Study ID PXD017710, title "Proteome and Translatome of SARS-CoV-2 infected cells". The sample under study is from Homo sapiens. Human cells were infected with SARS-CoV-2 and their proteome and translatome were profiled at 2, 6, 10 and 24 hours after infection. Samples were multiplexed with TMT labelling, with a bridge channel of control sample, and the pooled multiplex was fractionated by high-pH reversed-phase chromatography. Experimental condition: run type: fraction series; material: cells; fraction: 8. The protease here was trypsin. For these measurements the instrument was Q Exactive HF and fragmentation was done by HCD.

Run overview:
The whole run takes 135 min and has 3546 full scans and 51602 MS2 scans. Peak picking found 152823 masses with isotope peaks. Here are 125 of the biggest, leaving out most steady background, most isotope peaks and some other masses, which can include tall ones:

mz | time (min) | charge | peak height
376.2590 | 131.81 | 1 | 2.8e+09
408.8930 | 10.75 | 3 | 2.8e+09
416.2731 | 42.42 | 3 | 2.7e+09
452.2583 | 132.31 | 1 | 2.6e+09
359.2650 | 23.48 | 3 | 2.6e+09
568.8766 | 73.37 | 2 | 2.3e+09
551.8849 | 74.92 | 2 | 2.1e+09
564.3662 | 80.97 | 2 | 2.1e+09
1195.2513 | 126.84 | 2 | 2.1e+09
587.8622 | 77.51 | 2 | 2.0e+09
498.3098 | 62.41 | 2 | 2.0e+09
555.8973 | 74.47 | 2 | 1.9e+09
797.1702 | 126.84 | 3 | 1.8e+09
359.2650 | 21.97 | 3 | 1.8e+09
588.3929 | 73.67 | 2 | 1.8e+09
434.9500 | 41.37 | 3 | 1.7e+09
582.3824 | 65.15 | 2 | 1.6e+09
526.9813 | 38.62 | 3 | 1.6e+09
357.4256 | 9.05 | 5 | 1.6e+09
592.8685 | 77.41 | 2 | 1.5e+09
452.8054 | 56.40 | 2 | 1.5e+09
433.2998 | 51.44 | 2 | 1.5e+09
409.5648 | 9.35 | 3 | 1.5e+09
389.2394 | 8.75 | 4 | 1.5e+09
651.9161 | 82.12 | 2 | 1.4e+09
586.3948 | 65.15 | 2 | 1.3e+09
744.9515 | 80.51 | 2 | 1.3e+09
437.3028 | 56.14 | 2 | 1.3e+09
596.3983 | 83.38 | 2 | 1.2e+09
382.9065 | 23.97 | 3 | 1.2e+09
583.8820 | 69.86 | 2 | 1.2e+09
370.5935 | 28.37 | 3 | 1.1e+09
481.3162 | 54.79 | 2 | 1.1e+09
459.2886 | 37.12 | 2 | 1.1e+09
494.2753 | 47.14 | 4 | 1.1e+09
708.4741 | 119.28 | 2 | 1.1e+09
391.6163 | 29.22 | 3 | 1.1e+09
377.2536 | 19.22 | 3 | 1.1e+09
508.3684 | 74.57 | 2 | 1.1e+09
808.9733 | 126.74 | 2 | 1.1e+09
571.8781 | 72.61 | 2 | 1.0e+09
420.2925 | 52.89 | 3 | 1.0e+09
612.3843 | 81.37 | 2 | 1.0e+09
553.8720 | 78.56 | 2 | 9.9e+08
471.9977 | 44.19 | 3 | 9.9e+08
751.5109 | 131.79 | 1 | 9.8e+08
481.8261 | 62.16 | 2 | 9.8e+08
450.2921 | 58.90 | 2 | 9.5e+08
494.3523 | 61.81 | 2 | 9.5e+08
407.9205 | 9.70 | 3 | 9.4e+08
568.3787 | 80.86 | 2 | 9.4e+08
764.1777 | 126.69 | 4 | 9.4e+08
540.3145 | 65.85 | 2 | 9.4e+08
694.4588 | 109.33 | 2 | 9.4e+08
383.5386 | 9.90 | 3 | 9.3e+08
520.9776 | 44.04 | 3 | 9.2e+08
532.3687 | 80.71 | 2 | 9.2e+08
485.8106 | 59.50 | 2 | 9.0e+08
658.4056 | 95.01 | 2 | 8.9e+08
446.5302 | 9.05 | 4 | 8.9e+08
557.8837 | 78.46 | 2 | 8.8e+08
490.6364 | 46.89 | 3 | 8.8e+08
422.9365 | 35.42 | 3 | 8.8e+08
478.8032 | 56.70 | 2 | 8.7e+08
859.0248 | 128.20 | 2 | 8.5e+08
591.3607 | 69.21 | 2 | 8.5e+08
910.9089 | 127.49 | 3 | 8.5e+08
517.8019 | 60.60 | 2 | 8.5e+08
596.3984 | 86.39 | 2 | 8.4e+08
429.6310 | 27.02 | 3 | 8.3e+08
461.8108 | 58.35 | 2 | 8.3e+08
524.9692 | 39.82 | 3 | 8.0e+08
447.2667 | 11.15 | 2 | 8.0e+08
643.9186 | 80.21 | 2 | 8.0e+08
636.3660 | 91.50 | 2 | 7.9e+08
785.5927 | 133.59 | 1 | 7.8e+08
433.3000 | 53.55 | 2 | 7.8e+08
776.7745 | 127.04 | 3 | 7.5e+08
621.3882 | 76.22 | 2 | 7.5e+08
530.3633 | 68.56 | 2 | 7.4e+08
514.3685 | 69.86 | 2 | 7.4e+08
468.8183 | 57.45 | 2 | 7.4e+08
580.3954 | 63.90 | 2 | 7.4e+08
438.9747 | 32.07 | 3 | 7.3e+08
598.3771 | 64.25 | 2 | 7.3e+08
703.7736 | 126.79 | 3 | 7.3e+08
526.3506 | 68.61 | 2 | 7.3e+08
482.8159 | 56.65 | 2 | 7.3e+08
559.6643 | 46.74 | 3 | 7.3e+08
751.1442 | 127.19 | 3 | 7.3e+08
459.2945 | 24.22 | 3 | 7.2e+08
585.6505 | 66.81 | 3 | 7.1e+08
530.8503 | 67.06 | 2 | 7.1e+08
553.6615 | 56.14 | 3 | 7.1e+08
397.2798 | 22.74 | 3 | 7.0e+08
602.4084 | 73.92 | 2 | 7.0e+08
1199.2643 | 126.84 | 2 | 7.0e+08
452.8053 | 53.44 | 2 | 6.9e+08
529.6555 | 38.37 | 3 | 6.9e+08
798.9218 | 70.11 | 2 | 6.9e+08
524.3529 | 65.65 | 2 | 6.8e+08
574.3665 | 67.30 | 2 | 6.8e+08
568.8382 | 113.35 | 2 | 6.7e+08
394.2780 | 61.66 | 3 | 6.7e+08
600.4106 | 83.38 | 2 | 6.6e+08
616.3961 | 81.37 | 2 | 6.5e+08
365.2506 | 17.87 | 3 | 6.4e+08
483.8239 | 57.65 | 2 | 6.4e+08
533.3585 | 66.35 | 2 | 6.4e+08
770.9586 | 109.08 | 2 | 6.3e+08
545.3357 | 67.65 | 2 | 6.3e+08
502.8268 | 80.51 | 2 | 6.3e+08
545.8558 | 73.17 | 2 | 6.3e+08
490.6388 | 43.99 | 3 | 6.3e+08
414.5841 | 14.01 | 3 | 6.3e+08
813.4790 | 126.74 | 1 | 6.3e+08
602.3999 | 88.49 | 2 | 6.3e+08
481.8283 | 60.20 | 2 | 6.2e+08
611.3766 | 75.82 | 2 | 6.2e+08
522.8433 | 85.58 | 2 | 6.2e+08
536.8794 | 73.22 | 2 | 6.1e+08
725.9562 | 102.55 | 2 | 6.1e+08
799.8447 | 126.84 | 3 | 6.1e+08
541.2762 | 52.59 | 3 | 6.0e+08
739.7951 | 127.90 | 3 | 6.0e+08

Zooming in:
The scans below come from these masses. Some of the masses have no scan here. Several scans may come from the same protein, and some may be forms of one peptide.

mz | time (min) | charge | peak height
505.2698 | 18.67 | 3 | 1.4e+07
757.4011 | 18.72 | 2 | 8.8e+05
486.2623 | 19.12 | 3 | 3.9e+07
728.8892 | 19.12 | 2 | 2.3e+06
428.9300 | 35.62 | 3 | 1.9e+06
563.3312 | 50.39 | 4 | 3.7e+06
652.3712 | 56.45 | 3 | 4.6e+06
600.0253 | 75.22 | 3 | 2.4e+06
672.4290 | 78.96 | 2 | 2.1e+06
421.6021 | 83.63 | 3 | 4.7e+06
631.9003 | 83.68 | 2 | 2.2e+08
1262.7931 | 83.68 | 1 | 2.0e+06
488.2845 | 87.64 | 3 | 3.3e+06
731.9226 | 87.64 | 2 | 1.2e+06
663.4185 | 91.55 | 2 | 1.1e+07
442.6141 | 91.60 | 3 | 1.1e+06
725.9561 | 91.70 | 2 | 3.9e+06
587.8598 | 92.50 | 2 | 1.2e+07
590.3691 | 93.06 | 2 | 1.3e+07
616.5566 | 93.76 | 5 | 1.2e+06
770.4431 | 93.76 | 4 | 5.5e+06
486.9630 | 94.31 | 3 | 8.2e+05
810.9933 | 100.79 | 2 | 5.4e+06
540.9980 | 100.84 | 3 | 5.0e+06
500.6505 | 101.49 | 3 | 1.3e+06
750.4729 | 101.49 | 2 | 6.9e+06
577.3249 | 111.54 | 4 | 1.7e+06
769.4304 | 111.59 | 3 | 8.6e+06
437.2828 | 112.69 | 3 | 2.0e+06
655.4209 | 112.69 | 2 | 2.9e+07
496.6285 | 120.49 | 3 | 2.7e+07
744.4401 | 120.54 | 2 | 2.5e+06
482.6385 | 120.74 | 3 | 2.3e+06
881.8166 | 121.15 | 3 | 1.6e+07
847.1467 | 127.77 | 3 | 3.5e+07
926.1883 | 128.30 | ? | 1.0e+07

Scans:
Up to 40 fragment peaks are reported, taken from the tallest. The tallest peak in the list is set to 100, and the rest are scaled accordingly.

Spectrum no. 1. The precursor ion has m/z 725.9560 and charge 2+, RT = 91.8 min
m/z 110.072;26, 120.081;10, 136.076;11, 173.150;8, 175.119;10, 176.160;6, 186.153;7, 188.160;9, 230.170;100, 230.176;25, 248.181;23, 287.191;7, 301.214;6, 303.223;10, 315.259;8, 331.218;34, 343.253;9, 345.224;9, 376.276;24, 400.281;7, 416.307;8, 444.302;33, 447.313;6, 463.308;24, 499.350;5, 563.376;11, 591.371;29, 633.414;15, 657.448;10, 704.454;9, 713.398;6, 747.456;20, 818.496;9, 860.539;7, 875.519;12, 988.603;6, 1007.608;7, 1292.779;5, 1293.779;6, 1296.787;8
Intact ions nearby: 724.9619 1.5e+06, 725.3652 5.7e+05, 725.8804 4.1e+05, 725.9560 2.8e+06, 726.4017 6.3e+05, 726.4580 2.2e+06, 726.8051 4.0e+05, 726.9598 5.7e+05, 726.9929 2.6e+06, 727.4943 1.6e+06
Suggested sequence: [TMT6plex]-TLFINGISK[TMT6plex] (prob. 99%)
Matched peaks: y1 376.276 | y2 463.308 | y4 633.414 | y5 747.456 | y6 860.539 | y7 1007.608 | b1 331.218 | b2 444.302 | b3 591.371 | b4 704.454 | b5 818.496 | b6 875.519 | b7 988.603 | a1 303.223 | a2 416.307 | a3 563.376 | immonium F 120.081 | tag ion 230.170

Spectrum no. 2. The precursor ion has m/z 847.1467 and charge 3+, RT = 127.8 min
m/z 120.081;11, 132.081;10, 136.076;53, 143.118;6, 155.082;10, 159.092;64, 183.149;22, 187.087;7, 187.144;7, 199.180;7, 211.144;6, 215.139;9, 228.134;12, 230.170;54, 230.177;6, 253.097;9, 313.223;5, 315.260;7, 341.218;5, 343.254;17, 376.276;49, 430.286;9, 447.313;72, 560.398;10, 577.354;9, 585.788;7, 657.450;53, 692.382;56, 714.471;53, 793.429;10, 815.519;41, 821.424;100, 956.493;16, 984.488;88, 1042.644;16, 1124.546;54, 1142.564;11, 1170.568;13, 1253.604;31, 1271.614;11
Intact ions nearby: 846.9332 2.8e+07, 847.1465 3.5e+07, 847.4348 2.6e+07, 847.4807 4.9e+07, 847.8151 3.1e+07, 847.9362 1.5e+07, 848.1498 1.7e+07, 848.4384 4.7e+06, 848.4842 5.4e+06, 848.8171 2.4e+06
Suggested sequence: [TMT6plex]-ISFDEYWTLIGGITGPIAK[TMT6plex] (prob. 99%)
Matched peaks: y1 376.276 | y2 447.313 | y3 560.398 | y4 657.450 | y5 714.471 | y6 815.519 | y9 1042.644 | b1 343.254 | b2 430.286 | b3 577.354 | b4 692.382 | b5 821.424 | b6 984.488 | b7 1170.568 | b8 1271.614 | b8-18 1253.604 | a1 315.260 | a5 793.429 | a6 956.493 | int. GP 155.082 | int. PI-28 183.149 | int. TL-28 187.144 | int. PI 211.144 | int. TL 215.139 | int. IGG 228.134 | int. LIGG 341.218 | immonium F 120.081 | immonium Y 136.076 | immonium W 159.092 | tag ion 230.170

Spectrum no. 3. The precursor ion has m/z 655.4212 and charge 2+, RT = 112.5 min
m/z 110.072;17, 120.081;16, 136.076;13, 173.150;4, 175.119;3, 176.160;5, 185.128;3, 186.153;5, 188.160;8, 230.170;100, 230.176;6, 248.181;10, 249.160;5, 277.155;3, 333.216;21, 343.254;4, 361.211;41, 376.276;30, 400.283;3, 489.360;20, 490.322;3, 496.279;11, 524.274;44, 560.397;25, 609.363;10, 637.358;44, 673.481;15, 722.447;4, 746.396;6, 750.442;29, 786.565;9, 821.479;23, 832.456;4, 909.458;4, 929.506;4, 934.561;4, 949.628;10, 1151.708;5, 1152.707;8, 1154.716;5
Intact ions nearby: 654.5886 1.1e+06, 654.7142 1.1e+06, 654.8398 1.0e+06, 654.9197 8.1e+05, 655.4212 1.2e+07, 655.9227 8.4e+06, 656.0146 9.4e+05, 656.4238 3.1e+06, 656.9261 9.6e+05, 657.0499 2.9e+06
Suggested sequence: [TMT6plex]-MYLLALK[TMT6plex] (prob. 99%)
Matched peaks: y1 376.276 | y2 489.360 | y3 560.397 | y4 673.481 | y5 786.565 | y6 949.628 | b1 361.211 | b2 524.274 | b3 637.358 | b4 750.442 | b5 821.479 | b6 934.561 | a1 333.216 | a2 496.279 | a3 609.363 | a4 722.447 | int. LA 185.128 | int. YL-28 249.160 | int. YL 277.155 | immonium Y 136.076 | tag ion 230.170

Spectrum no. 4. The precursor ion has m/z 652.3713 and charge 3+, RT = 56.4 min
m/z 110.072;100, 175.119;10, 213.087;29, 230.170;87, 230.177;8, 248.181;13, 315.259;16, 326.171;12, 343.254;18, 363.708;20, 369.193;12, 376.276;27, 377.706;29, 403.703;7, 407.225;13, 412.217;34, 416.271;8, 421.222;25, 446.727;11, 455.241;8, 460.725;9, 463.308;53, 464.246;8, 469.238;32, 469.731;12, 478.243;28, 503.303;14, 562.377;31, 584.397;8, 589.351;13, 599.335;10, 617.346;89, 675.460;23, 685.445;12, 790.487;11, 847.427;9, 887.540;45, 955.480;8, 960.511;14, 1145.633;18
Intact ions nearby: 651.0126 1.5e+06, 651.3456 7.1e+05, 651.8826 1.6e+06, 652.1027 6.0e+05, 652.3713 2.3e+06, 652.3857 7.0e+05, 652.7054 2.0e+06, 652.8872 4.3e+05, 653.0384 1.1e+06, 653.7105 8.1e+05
Suggested sequence: [TMT6plex]-SVSNHSNLPDIVSK[TMT6plex] (prob. 99%)
Matched peaks: y1 376.276 | y2 463.308 | y3 562.377 | y4 675.460 | y5 790.487 | y6 887.540 | b2 416.271 | b3 503.303 | b4 617.346 | b5^2 377.706 | b6^2 421.222 | b7 955.480 | b7^2 478.243 | b4-18 599.335 | b5-17^2 369.193 | b6-18^2 412.217 | b7-18^2 469.238 | b7-17^2 469.731 | a4 589.351 | int. PD 213.087 | int. LPD 326.171 | immonium H 110.072 | tag ion 230.170
Apparently also in the isolation window: [TMT6plex]-ILGATIENSR (2+), giving y1 175.119 | b4 584.397 | b5 685.445 | y8 847.427 | y9 960.511

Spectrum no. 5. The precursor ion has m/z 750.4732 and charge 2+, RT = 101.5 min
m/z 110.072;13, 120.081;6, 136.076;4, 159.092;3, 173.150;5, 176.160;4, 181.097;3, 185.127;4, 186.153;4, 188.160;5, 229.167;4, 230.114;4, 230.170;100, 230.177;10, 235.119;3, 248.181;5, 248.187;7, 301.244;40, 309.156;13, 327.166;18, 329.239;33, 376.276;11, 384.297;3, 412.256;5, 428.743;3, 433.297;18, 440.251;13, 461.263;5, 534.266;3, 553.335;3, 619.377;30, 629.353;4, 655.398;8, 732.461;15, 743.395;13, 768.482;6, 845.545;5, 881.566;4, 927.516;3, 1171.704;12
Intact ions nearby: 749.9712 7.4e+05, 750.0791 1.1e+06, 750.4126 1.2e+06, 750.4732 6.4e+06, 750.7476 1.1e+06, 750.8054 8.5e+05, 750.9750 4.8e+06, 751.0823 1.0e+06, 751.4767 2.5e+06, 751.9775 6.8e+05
Suggested sequence: [TMT6plex]-VPTQIIWGK[TMT6plex] (prob. 99%)
Matched peaks: y1 376.276 | y2 433.297 | y3 619.377 | y4 732.461 | y5 845.545 | y8 1171.704 | b1 329.239 | b4 655.398 | b5 768.482 | b6 881.566 | a1 301.244 | int. TQ 230.114 | int. PTQ-18 309.156 | int. PTQ 327.166 | int. PTQI 440.251 | int. PTQII 553.335 | immonium W 159.092 | tag ion 230.170

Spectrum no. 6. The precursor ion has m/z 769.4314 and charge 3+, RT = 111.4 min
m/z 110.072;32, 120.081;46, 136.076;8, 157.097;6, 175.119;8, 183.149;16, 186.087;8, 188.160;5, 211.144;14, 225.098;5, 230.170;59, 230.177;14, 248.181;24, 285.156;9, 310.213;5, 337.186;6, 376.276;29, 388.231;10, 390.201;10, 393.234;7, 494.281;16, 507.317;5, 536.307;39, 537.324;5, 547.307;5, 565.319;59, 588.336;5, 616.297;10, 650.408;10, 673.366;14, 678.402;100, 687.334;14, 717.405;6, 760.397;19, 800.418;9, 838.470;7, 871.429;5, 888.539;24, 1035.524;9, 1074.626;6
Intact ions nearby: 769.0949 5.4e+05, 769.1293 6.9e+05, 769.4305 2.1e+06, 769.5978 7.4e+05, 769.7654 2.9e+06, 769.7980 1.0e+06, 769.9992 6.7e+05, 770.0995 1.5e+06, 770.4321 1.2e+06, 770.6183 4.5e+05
Suggested sequence: [TMT6plex]-YTAIPIVGQVFQSHC[Carbamidomethyl]K[TMT6plex] (prob. 99%)
Matched peaks: y1 376.276 | y2 536.307 | y3 673.366 | y3^2 337.186 | y4 760.397 | y6 1035.524 | b1 393.234 | b2 494.281 | b3 565.319 | b4 678.402 | b6 888.539 | y5-17 871.429 | b3-18 547.307 | a3 537.324 | a4 650.408 | int. VG 157.097 | int. IP-28 183.149 | int. GQ 186.087 | int. IP 211.144 | int. SH 225.098 | int. VGQ 285.156 | int. PIV 310.213 | immonium H 110.072 | immonium F 120.081 | immonium Y 136.076 | tag ion 230.170

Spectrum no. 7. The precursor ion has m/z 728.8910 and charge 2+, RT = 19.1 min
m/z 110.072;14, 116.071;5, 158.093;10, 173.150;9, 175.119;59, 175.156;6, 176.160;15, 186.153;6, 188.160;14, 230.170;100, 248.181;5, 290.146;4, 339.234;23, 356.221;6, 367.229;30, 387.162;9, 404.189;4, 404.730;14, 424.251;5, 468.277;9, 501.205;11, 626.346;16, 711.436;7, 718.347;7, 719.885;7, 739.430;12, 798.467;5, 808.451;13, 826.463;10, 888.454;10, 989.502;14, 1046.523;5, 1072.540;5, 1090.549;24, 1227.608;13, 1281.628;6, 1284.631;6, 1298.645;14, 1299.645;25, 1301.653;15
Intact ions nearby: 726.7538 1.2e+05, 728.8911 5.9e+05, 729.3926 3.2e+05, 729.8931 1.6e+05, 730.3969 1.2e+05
Suggested sequence: [TMT6plex]-HTTGLSLNNDR (prob. 99%)
Matched peaks: y1 175.119 | y2 290.146 | y3 404.189 | y6 718.347 | y8 888.454 | y9 989.502 | y10 1090.549 | b1 367.229 | b2 468.277 | b4 626.346 | b5 739.430 | b6 826.463 | y1-17 158.093 | y3-17 387.162 | y4-17 501.205 | y10-18 1072.540 | b6-18 808.451 | b6-18^2 404.730 | a1 339.234 | a5 711.436 | a6 798.467 | precursor-18^2 719.885 | immonium H 110.072 | tag ion 230.170

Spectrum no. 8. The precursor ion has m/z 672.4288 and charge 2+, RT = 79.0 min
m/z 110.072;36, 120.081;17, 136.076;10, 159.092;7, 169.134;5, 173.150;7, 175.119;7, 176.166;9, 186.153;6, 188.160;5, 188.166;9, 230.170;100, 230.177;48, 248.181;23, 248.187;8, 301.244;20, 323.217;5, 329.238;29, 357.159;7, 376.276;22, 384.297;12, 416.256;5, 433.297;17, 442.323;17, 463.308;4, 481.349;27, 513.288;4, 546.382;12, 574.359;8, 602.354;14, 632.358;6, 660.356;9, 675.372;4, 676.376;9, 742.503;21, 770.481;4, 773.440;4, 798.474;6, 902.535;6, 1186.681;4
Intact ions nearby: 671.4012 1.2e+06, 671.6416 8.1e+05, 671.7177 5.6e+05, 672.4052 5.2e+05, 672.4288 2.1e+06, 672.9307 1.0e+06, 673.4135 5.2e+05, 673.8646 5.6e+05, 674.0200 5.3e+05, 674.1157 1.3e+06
Suggested sequence: [TMT6plex]-VLC[Carbamidomethyl]PVIGK[TMT6plex] (prob. 99%)
Matched peaks: y1 376.276 | y2 433.297 | y3 546.382 | y5 742.503 | y6 902.535 | b1 329.238 | b2 442.323 | b3 602.354 | b5 798.474 | a1 301.244 | a3 574.359 | a5 770.481 | int. C[Carbamidomethyl]PV 357.159 | tag ion 230.170

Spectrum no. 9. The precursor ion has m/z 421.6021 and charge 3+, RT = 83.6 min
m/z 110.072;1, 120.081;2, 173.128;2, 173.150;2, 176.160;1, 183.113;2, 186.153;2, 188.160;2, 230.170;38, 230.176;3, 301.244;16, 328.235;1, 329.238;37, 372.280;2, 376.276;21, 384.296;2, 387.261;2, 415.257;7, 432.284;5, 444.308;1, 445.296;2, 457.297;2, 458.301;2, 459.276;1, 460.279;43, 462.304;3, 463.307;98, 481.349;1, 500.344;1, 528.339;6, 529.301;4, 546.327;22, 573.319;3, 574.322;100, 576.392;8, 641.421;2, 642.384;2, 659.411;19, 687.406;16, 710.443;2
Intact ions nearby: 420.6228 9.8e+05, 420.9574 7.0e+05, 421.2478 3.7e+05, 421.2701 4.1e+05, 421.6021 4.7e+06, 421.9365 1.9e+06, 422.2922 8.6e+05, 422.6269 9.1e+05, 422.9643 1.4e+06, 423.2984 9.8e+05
Suggested sequence: [TMT6plex]-VMNLISK[TMT6plex] (prob. 99%)
Matched peaks: y1 376.276 | y2 463.307 | y3 576.392 | b1 329.238 | b2 460.279 | b3 574.322 | b4 687.406 | y2-18 445.296 | a1 301.244 | a2 432.284 | a3 546.327 | a4 659.411 | tag ion 230.170

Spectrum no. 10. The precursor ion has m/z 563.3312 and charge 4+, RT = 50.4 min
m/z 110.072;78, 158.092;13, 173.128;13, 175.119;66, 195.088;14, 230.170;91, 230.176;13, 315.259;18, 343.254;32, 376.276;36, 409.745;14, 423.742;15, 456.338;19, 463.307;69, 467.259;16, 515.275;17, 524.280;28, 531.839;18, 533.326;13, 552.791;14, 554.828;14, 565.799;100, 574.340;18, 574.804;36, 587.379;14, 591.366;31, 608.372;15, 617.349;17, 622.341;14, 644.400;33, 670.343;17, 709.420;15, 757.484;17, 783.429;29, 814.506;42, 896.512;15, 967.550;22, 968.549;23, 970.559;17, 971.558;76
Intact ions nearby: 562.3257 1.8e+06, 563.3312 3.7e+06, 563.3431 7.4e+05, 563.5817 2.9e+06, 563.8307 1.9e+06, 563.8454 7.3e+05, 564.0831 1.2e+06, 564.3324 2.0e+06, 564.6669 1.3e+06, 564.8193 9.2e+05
Suggested sequence: [TMT6plex]-HLQTHSNTIVVSLQSK[TMT6plex] (prob. 99%)
Matched peaks: y1 376.276 | y2 463.307 | y3 591.366 | b3 608.372 | b4 709.420 | b5^2 423.742 | b6^2 467.259 | b7^2 524.280 | b8^2 574.804 | y3-17 574.340 | b7-18^2 515.275 | b8-18^2 565.799 | b9-18^2 622.341 | immonium H 110.072 | tag ion 230.170

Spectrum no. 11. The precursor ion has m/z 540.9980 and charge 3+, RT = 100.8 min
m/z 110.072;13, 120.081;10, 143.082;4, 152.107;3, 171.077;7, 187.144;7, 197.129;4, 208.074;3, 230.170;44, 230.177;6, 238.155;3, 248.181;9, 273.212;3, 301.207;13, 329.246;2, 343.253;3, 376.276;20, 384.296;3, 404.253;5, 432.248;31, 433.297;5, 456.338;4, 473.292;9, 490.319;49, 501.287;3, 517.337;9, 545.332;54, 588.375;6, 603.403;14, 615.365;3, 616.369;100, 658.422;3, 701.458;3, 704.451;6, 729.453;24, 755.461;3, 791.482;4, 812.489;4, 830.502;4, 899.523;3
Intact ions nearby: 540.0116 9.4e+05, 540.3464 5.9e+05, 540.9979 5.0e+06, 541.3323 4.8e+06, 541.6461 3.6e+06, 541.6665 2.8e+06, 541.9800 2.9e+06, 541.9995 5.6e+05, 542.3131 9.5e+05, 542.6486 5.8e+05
Suggested sequence: [TMT6plex]-AMLALTSTLNK[TMT6plex] (prob. 99%)
Matched peaks: y1 376.276 | y2 490.319 | y3 603.403 | y4 704.451 | y5 791.482 | b1 301.207 | b2 432.248 | b3 545.332 | b4 616.369 | b5 729.453 | b6 830.502 | y2-17 473.292 | b6-18 812.489 | b7-18 899.523 | a1 273.212 | a2 404.253 | a3 517.337 | a4 588.375 | a5 701.458 | tag ion 230.170

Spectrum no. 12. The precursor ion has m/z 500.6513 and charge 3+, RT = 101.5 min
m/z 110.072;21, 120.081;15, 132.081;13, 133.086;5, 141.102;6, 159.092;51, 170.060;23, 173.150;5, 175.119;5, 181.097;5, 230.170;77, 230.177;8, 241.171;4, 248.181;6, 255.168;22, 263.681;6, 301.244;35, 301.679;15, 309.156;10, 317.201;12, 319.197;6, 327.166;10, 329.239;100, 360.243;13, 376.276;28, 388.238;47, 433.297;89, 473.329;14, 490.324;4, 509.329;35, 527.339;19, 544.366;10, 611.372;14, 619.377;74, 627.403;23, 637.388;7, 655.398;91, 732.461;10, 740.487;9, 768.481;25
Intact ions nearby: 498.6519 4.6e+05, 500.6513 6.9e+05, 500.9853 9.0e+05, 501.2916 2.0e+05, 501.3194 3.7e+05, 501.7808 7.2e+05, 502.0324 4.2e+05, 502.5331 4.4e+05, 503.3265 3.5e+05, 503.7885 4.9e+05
The same neutral mass as scan 5, at another charge and at about the same time. The peaks in common include that scan's b1, b4, b5, y1, y2, y3 and y4.
Suggested sequence: [TMT6plex]-VPTQIIWGK[TMT6plex] (prob. 99%)
Matched peaks: y1 376.276 | y2 433.297 | y3 619.377 | y4 732.461 | b1 329.239 | b3 527.339 | b4 655.398 | b5 768.481 | y3-17^2 301.679 | b3-18 509.329 | b4-18 637.388 | a1 301.244 | a4 627.403 | a5 740.487 | int. PTQ-18 309.156 | int. PTQ 327.166 | immonium W 159.092 | tag ion 230.170

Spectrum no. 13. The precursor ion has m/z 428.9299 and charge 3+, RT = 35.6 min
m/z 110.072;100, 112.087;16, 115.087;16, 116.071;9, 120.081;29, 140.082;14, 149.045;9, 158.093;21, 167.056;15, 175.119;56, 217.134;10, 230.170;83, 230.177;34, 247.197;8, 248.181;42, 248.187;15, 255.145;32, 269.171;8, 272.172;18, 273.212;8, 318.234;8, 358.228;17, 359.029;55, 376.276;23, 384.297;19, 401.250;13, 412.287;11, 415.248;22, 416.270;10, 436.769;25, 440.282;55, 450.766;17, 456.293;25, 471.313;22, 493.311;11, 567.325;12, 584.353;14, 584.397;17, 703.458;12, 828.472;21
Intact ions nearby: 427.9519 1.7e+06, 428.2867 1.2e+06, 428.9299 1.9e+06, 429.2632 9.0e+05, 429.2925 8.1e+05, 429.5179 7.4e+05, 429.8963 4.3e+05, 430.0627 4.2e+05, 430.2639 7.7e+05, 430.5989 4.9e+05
Suggested sequence: [TMT6plex]-ARPFQALPR (prob. 99%)
Matched peaks: y1 175.119 | y2 272.172 | y4 456.293 | y5 584.353 | y7 828.472 | b5^2 415.248 | b6^2 450.766 | y1-17 158.093 | y2-17 255.145 | y5-17 567.325 | b2-17 440.282 | b3-17^2 269.171 | a1 273.212 | immonium R-17 112.087 | immonium F 120.081 | tag ion 230.170

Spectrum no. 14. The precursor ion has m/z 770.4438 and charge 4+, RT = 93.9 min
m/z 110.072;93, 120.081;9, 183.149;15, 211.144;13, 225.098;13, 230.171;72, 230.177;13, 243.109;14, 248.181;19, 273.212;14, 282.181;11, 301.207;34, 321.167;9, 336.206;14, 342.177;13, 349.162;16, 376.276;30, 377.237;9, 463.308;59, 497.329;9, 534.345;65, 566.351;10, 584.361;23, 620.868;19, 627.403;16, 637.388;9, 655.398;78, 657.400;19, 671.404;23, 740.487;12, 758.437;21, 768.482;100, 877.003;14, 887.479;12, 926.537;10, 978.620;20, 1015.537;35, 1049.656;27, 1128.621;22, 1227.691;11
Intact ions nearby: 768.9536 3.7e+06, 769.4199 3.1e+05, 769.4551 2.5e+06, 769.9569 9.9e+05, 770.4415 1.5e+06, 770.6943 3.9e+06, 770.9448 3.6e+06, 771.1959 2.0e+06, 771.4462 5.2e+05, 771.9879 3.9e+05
Suggested sequence: [TMT6plex]-APVSALPLAPNHLGGGAVVLGAESHASK[TMT6plex] (prob. 99%)
Matched peaks: y1 376.276 | y2 463.308 | y3 534.345 | y4 671.404 | y4^2 336.206 | y5 758.437 | y6 887.479 | y8 1015.537 | y9 1128.621 | y10 1227.691 | b1 301.207 | b3 497.329 | b4 584.361 | b5 655.398 | b6 768.482 | b8 978.620 | b9 1049.656 | b17^2 877.003 | b18^2 926.537 | b4-18 566.351 | b5-18 637.388 | a1 273.212 | a5 627.403 | a6 740.487 | int. LP-28 183.149 | int. LP 211.144 | int. SH 225.098 | int. GGGA 243.109 | int. ALP 282.181 | int. PNH 349.162 | immonium H 110.072 | tag ion 230.171

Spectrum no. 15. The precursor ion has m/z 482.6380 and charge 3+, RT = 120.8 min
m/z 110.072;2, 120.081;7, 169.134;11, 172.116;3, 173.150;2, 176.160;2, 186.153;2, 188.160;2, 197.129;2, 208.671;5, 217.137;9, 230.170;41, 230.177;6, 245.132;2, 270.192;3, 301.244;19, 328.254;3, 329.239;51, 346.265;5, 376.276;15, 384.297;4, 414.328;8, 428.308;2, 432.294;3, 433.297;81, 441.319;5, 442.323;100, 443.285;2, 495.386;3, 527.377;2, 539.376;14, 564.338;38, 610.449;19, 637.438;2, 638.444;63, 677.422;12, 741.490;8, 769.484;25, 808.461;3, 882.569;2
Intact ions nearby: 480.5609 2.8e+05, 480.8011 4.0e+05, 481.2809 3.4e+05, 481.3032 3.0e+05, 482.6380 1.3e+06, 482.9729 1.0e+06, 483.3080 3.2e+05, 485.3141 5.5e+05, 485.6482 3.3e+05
Suggested sequence: [TMT6plex]-VIPVMLMGK[TMT6plex] (prob. 99%)
Matched peaks: y1 376.276 | y2 433.297 | y3 564.338 | y4 677.422 | y5 808.461 | b1 329.239 | b2 442.323 | b3 539.376 | b4 638.444 | b5 769.484 | b6 882.569 | a1 301.244 | a2 414.328 | a4 610.449 | a5 741.490 | int. PV-28 169.134 | int. PV 197.129 | int. ML-28 217.137 | int. ML 245.132 | tag ion 230.170

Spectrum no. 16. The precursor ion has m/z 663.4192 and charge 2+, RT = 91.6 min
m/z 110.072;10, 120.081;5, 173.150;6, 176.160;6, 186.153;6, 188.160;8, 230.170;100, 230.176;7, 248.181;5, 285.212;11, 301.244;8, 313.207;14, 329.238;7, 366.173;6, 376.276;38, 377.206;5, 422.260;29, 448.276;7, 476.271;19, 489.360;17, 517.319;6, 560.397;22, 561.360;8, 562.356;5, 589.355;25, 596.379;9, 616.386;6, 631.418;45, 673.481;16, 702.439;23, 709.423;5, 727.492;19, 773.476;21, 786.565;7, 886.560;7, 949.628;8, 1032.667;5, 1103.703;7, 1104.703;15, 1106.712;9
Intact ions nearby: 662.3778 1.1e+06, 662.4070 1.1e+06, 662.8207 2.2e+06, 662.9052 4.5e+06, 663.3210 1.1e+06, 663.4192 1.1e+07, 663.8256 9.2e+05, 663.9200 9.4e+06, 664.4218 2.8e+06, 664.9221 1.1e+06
Compared with scan 3, this peptide measures about 16.00 Da heavier. Recurring here: that scan's y1, y2, y3, y4, y5 and y6. Moved by the same mass: that scan's b1 to 377.206.
Suggested sequence: [TMT6plex]-M[Oxidation]YLLALK[TMT6plex] (prob. 99%)
Matched peaks: y1 376.276 | y2 489.360 | y3 560.397 | y4 673.481 | y5 786.565 | y6 949.628 | b1 377.206 | b2-64 476.271 | b3-64 589.355 | b4-64 702.439 | b5-64 773.476 | b6-64 886.560 | precursor-64^2 631.418 | tag ion 230.170

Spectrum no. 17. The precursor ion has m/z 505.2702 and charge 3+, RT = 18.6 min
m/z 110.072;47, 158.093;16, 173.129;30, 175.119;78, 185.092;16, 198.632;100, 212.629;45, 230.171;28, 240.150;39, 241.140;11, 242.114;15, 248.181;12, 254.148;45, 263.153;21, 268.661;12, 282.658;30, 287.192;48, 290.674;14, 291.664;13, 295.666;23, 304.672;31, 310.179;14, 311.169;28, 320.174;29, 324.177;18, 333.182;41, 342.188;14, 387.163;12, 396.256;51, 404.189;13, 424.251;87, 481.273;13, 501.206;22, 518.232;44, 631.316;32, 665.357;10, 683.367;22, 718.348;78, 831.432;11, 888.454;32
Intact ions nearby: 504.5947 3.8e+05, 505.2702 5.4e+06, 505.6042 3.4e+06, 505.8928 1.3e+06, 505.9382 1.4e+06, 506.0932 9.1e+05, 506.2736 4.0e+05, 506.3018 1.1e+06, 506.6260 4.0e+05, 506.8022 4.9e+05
Relative to scan 7, this peptide measures about 57.02 Da heavier. The peaks in common include scan 7's y1, y3, y6 and y8. Shifted by that mass: scan 7's b1 to 424.251 (b2 here), b4 to 683.367 (b5 here).
Suggested sequence: [TMT6plex]-GHTTGLSLNNDR (prob. 99%)
Matched peaks: y1 175.119 | y3 404.189 | y4 518.232 | y5 631.316 | y6 718.348 | y7 831.432 | y8 888.454 | b1 287.192 | b2 424.251 | b2^2 212.629 | b3^2 263.153 | b5 683.367 | b5^2 342.188 | y1-17 158.093 | y3-17 387.163 | y4-17 501.206 | b3-18^2 254.148 | b4-18^2 304.672 | b5-18 665.357 | b5-18^2 333.182 | a2 396.256 | immonium H 110.072 | tag ion 230.171

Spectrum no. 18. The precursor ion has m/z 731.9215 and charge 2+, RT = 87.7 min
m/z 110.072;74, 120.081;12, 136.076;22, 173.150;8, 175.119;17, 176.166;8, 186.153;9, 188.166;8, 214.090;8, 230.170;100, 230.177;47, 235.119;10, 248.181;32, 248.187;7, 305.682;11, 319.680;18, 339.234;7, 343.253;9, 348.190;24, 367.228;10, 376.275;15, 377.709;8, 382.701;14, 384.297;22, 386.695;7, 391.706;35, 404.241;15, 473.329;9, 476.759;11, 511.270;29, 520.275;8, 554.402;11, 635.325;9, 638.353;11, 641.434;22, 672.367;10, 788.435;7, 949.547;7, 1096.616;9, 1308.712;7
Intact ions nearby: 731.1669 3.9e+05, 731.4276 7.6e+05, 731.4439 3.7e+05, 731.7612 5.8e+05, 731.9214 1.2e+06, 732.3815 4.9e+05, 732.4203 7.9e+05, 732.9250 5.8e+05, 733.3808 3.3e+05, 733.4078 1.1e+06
Suggested sequence: [TMT6plex]-HFGTILNYLR (prob. 90%)
Matched peaks: y1 175.119 | y8 949.547 | y9 1096.616 | b1 367.228 | b4 672.367 | a1 339.234 | immonium H 110.072 | immonium F 120.081 | immonium Y 136.076 | tag ion 230.170

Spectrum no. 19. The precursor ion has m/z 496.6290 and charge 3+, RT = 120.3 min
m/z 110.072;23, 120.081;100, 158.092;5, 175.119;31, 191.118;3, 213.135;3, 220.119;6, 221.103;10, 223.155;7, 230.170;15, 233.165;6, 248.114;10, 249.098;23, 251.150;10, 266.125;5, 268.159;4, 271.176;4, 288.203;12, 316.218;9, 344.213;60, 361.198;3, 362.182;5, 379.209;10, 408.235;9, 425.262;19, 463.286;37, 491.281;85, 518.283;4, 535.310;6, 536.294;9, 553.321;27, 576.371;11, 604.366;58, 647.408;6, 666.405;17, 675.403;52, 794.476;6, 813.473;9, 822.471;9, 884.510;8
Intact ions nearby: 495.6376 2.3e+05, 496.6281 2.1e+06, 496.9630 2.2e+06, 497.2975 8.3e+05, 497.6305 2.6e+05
Suggested sequence: [TMT6plex]-NFLAFIQHLR (prob. 99%)
Matched peaks: y1 175.119 | y2 288.203 | y3 425.262 | y3^2 213.135 | y4 553.321 | y5 666.405 | y6 813.473 | y7 884.510 | b1 344.213 | b2 491.281 | b3 604.366 | b4 675.403 | b5 822.471 | y1-17 158.092 | y2-17 271.176 | y3-17 408.235 | y4-18 535.310 | y4-17 536.294 | a1 316.218 | a2 463.286 | a3 576.371 | a4 647.408 | a5 794.476 | int. HL-28 223.155 | int. HL 251.150 | int. QH 266.125 | int. IQH 379.209 | immonium H 110.072 | immonium F 120.081 | tag ion 230.170

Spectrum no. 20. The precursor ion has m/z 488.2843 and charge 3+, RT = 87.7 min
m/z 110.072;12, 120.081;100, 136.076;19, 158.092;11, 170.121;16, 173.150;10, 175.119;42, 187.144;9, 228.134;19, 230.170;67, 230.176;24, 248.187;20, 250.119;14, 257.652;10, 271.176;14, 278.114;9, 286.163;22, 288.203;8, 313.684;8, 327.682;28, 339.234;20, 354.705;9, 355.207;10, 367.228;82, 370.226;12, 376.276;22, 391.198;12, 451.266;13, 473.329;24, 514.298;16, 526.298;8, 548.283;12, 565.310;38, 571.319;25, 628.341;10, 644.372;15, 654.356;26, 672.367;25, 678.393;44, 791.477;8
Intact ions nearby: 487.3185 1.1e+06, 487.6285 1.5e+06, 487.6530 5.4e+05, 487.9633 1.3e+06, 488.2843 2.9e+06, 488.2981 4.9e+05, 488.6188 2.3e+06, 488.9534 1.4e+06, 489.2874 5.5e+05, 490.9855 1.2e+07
The same neutral mass as scan 18, at another charge and at about the same time. The peaks in common include scan 18's b1, b4 and y1.
Suggested sequence: [TMT6plex]-HFGTILNYLR (prob. 99%)
Matched peaks: y1 175.119 | y2 288.203 | y3 451.266 | y4 565.310 | y5 678.393 | y6 791.477 | b1 367.228 | b2 514.298 | b2^2 257.652 | b3 571.319 | b3^2 286.163 | b4 672.367 | y1-17 158.092 | y2-17 271.176 | y4-17 548.283 | b4-18 654.356 | b4-18^2 327.682 | a1 339.234 | a4 644.372 | int. LN 228.134 | int. NY-28 250.119 | int. NY 278.114 | int. LNY 391.198 | immonium H 110.072 | immonium F 120.081 | immonium Y 136.076 | tag ion 230.170

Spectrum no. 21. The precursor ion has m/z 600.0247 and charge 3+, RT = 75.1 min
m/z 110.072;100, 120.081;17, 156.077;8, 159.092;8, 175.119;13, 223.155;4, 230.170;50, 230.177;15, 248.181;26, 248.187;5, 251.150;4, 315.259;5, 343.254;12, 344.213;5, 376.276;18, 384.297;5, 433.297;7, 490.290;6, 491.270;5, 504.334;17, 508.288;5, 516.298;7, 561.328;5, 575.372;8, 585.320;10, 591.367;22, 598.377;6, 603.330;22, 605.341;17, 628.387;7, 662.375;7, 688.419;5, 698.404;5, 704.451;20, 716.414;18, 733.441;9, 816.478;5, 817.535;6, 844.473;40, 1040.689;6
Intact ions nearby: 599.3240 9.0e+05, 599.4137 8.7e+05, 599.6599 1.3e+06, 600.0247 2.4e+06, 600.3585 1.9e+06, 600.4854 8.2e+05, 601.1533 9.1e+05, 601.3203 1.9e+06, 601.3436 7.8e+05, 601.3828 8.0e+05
Suggested sequence: [TMT6plex]-NATSLQHLLSGAK[TMT6plex] (prob. 99%)
Matched peaks: y1 376.276 | y3 504.334 | y4 591.367 | y5 704.451 | y6 817.535 | y9^2 598.377 | b1 344.213 | b3 516.298 | b4 603.330 | b5 716.414 | b6 844.473 | b7^2 491.270 | b4-18 585.320 | b5-18 698.404 | a5 688.419 | a6 816.478 | int. HL-28 223.155 | int. HL 251.150 | immonium H 110.072 | tag ion 230.170

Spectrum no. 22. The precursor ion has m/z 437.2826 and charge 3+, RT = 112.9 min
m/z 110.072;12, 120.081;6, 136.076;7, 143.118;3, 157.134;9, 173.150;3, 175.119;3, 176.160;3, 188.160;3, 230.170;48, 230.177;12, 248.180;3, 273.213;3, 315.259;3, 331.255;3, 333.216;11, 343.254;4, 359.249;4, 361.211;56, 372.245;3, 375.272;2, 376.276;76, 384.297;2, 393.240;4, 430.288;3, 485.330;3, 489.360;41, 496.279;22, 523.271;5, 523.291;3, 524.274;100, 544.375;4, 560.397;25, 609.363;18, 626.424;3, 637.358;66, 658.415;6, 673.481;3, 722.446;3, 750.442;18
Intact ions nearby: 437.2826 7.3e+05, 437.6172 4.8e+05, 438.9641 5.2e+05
The same neutral mass as scan 3, at another charge and at about the same time. Recurring here: scan 3's b1, b2, b3, b4, y1, y2, y3 and y4.
Suggested sequence: [TMT6plex]-MYLLALK[TMT6plex] (prob. 99%)
Matched peaks: y1 376.276 | y2 489.360 | y3 560.397 | y4 673.481 | b1 361.211 | b2 524.274 | b3 637.358 | b4 750.442 | y1-17 359.249 | a1 333.216 | a2 496.279 | a3 609.363 | a4 722.446 | immonium Y 136.076 | tag ion 230.170

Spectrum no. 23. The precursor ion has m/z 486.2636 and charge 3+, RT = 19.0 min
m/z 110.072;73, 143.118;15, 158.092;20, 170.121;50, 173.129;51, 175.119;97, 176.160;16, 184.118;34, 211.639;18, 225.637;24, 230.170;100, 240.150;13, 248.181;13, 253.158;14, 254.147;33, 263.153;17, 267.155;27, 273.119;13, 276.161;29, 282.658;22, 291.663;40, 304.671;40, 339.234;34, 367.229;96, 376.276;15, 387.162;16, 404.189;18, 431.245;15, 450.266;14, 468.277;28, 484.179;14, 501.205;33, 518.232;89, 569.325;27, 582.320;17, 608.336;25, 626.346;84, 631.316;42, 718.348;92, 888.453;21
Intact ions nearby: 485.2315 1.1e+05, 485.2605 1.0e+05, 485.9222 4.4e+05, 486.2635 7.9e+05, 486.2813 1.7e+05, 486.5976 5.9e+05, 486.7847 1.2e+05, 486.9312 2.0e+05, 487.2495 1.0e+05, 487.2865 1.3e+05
The same neutral mass as scan 7, at another charge and at about the same time. The peaks in common include that scan's b1, b2, b4, y1, y3, y6 and y8.
Suggested sequence: [TMT6plex]-HTTGLSLNNDR (prob. 99%)
Matched peaks: y1 175.119 | y3 404.189 | y4 518.232 | y5 631.316 | y6 718.348 | y8 888.453 | b1 367.229 | b1^2 184.118 | b2 468.277 | b3 569.325 | b4 626.346 | y1-17 158.092 | y2-17 273.119 | y3-17 387.162 | y4-17 501.205 | b2-18 450.266 | b2-18^2 225.637 | b3-18^2 276.161 | b4-18 608.336 | b4-18^2 304.671 | a1 339.234 | immonium H 110.072 | tag ion 230.170

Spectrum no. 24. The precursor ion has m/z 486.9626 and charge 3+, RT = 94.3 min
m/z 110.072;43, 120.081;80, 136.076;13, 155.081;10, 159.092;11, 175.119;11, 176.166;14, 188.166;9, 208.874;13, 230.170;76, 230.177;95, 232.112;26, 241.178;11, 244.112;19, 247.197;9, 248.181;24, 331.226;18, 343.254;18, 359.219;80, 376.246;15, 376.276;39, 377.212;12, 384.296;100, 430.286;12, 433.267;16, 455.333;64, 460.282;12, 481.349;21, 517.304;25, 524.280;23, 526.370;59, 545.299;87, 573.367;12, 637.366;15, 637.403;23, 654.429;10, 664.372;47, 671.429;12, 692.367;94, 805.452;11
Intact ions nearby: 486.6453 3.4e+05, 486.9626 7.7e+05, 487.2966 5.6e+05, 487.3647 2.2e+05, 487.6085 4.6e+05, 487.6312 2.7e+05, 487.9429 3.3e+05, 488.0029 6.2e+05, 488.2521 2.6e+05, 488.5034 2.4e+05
Suggested sequence: unidentified

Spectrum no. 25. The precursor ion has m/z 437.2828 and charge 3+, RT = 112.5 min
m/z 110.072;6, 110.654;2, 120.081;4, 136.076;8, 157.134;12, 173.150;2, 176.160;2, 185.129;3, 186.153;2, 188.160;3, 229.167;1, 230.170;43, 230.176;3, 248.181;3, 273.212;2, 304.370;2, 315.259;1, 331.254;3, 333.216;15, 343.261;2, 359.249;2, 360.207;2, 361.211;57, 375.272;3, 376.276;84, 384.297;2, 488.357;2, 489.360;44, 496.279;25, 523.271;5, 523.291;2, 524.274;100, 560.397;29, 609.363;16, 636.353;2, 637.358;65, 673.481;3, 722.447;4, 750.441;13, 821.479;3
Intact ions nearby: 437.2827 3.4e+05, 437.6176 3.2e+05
Same precursor as scan 22 and at about the same time. Recurring here: that scan's b1, b2, b3, b4, y1, y2, y3 and y4.
Suggested sequence: [TMT6plex]-MYLLALK[TMT6plex] (prob. 99%)
Matched peaks: y1 376.276 | y2 489.360 | y3 560.397 | y4 673.481 | b1 361.211 | b2 524.274 | b3 637.358 | b4 750.441 | b5 821.479 | y1-17 359.249 | a1 333.216 | a2 496.279 | a3 609.363 | a4 722.447 | int. LA-28 157.134 | int. LA 185.129 | immonium Y 136.076 | tag ion 230.170

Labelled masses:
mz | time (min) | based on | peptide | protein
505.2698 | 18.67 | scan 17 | [TMT6plex]-GHTTGLSLNNDR | MTTP
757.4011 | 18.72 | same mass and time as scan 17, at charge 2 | [TMT6plex]-GHTTGLSLNNDR | MTTP
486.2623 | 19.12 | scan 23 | [TMT6plex]-HTTGLSLNNDR | MTTP
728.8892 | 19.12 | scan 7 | [TMT6plex]-HTTGLSLNNDR | MTTP
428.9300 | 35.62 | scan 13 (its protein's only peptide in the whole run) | [TMT6plex]-ARPFQALPR | DGCR8 (rests on one peptide)
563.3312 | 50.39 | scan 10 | [TMT6plex]-HLQTHSNTIVVSLQSK[TMT6plex] | STX5
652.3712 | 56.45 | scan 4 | [TMT6plex]-SVSNHSNLPDIVSK[TMT6plex] | NAA16
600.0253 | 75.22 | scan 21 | [TMT6plex]-NATSLQHLLSGAK[TMT6plex] | NAA16
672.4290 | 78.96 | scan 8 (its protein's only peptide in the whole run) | [TMT6plex]-VLC[Carbamidomethyl]PVIGK[TMT6plex] | ASMTL (rests on one peptide)
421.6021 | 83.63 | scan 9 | [TMT6plex]-VMNLISK[TMT6plex] | ST13P5 (or a close relative)
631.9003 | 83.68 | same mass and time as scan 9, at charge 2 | [TMT6plex]-VMNLISK[TMT6plex] | ST13P5 (or a close relative)
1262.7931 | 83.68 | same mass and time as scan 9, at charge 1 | [TMT6plex]-VMNLISK[TMT6plex] | ST13P5 (or a close relative)
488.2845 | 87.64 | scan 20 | [TMT6plex]-HFGTILNYLR | KCTD10 (or a close relative)
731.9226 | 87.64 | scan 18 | [TMT6plex]-HFGTILNYLR | KCTD10 (or a close relative)
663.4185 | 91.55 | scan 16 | [TMT6plex]-M[Oxidation]YLLALK[TMT6plex] | MTTP
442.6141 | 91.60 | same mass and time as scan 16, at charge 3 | [TMT6plex]-M[Oxidation]YLLALK[TMT6plex] | MTTP
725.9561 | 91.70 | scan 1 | [TMT6plex]-TLFINGISK[TMT6plex] | TMEM63B
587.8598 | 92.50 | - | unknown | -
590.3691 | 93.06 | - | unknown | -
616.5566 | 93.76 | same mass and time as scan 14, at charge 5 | [TMT6plex]-APVSALPLAPNHLGGGAVVLGAESHASK[TMT6plex] | STX5
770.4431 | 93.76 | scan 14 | [TMT6plex]-APVSALPLAPNHLGGGAVVLGAESHASK[TMT6plex] | STX5
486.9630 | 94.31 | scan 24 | unknown | -
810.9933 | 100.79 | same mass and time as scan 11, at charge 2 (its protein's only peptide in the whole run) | [TMT6plex]-AMLALTSTLNK[TMT6plex] | OS9 (or a close relative) (rests on one peptide)
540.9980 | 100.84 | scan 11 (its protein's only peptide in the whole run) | [TMT6plex]-AMLALTSTLNK[TMT6plex] | OS9 (or a close relative) (rests on one peptide)
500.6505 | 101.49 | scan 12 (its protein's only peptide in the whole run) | [TMT6plex]-VPTQIIWGK[TMT6plex] | ABHD6 (rests on one peptide)
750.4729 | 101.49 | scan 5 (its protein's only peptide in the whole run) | [TMT6plex]-VPTQIIWGK[TMT6plex] | ABHD6 (rests on one peptide)
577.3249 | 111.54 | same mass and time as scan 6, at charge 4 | [TMT6plex]-YTAIPIVGQVFQSHC[Carbamidomethyl]K[TMT6plex] | MTTP
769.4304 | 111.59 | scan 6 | [TMT6plex]-YTAIPIVGQVFQSHC[Carbamidomethyl]K[TMT6plex] | MTTP
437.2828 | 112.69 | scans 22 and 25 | [TMT6plex]-MYLLALK[TMT6plex] | MTTP
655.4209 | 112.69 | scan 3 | [TMT6plex]-MYLLALK[TMT6plex] | MTTP
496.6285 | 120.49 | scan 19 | [TMT6plex]-NFLAFIQHLR | MTTP
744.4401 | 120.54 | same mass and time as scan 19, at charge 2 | [TMT6plex]-NFLAFIQHLR | MTTP
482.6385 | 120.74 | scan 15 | [TMT6plex]-VIPVMLMGK[TMT6plex] | SLC35B2
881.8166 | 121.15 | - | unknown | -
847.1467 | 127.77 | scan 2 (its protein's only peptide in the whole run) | [TMT6plex]-ISFDEYWTLIGGITGPIAK[TMT6plex] | S100A16 (rests on one peptide)
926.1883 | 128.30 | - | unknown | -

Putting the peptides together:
- Scans 3, 6, 7, 16, 17, 19, 22, 23 and 25: 5 peptides of Microsomal triglyceride transfer protein large subunit (MTTP, P55157). These scans cover residues 21-32, 284-299, 328-337 and 472-478 of its 894 residues.
- Scans 4 and 21: 2 peptides of N-alpha-acetyltransferase 16, NatA auxiliary subunit (NAA16, Q6N069). These scans cover residues 718-731 and 757-769 of its 864 residues.
- Scans 10 and 14: 2 peptides of Syntaxin-5 (STX5, Q13190). These scans cover residues 167-182 and 214-241 of its 355 residues.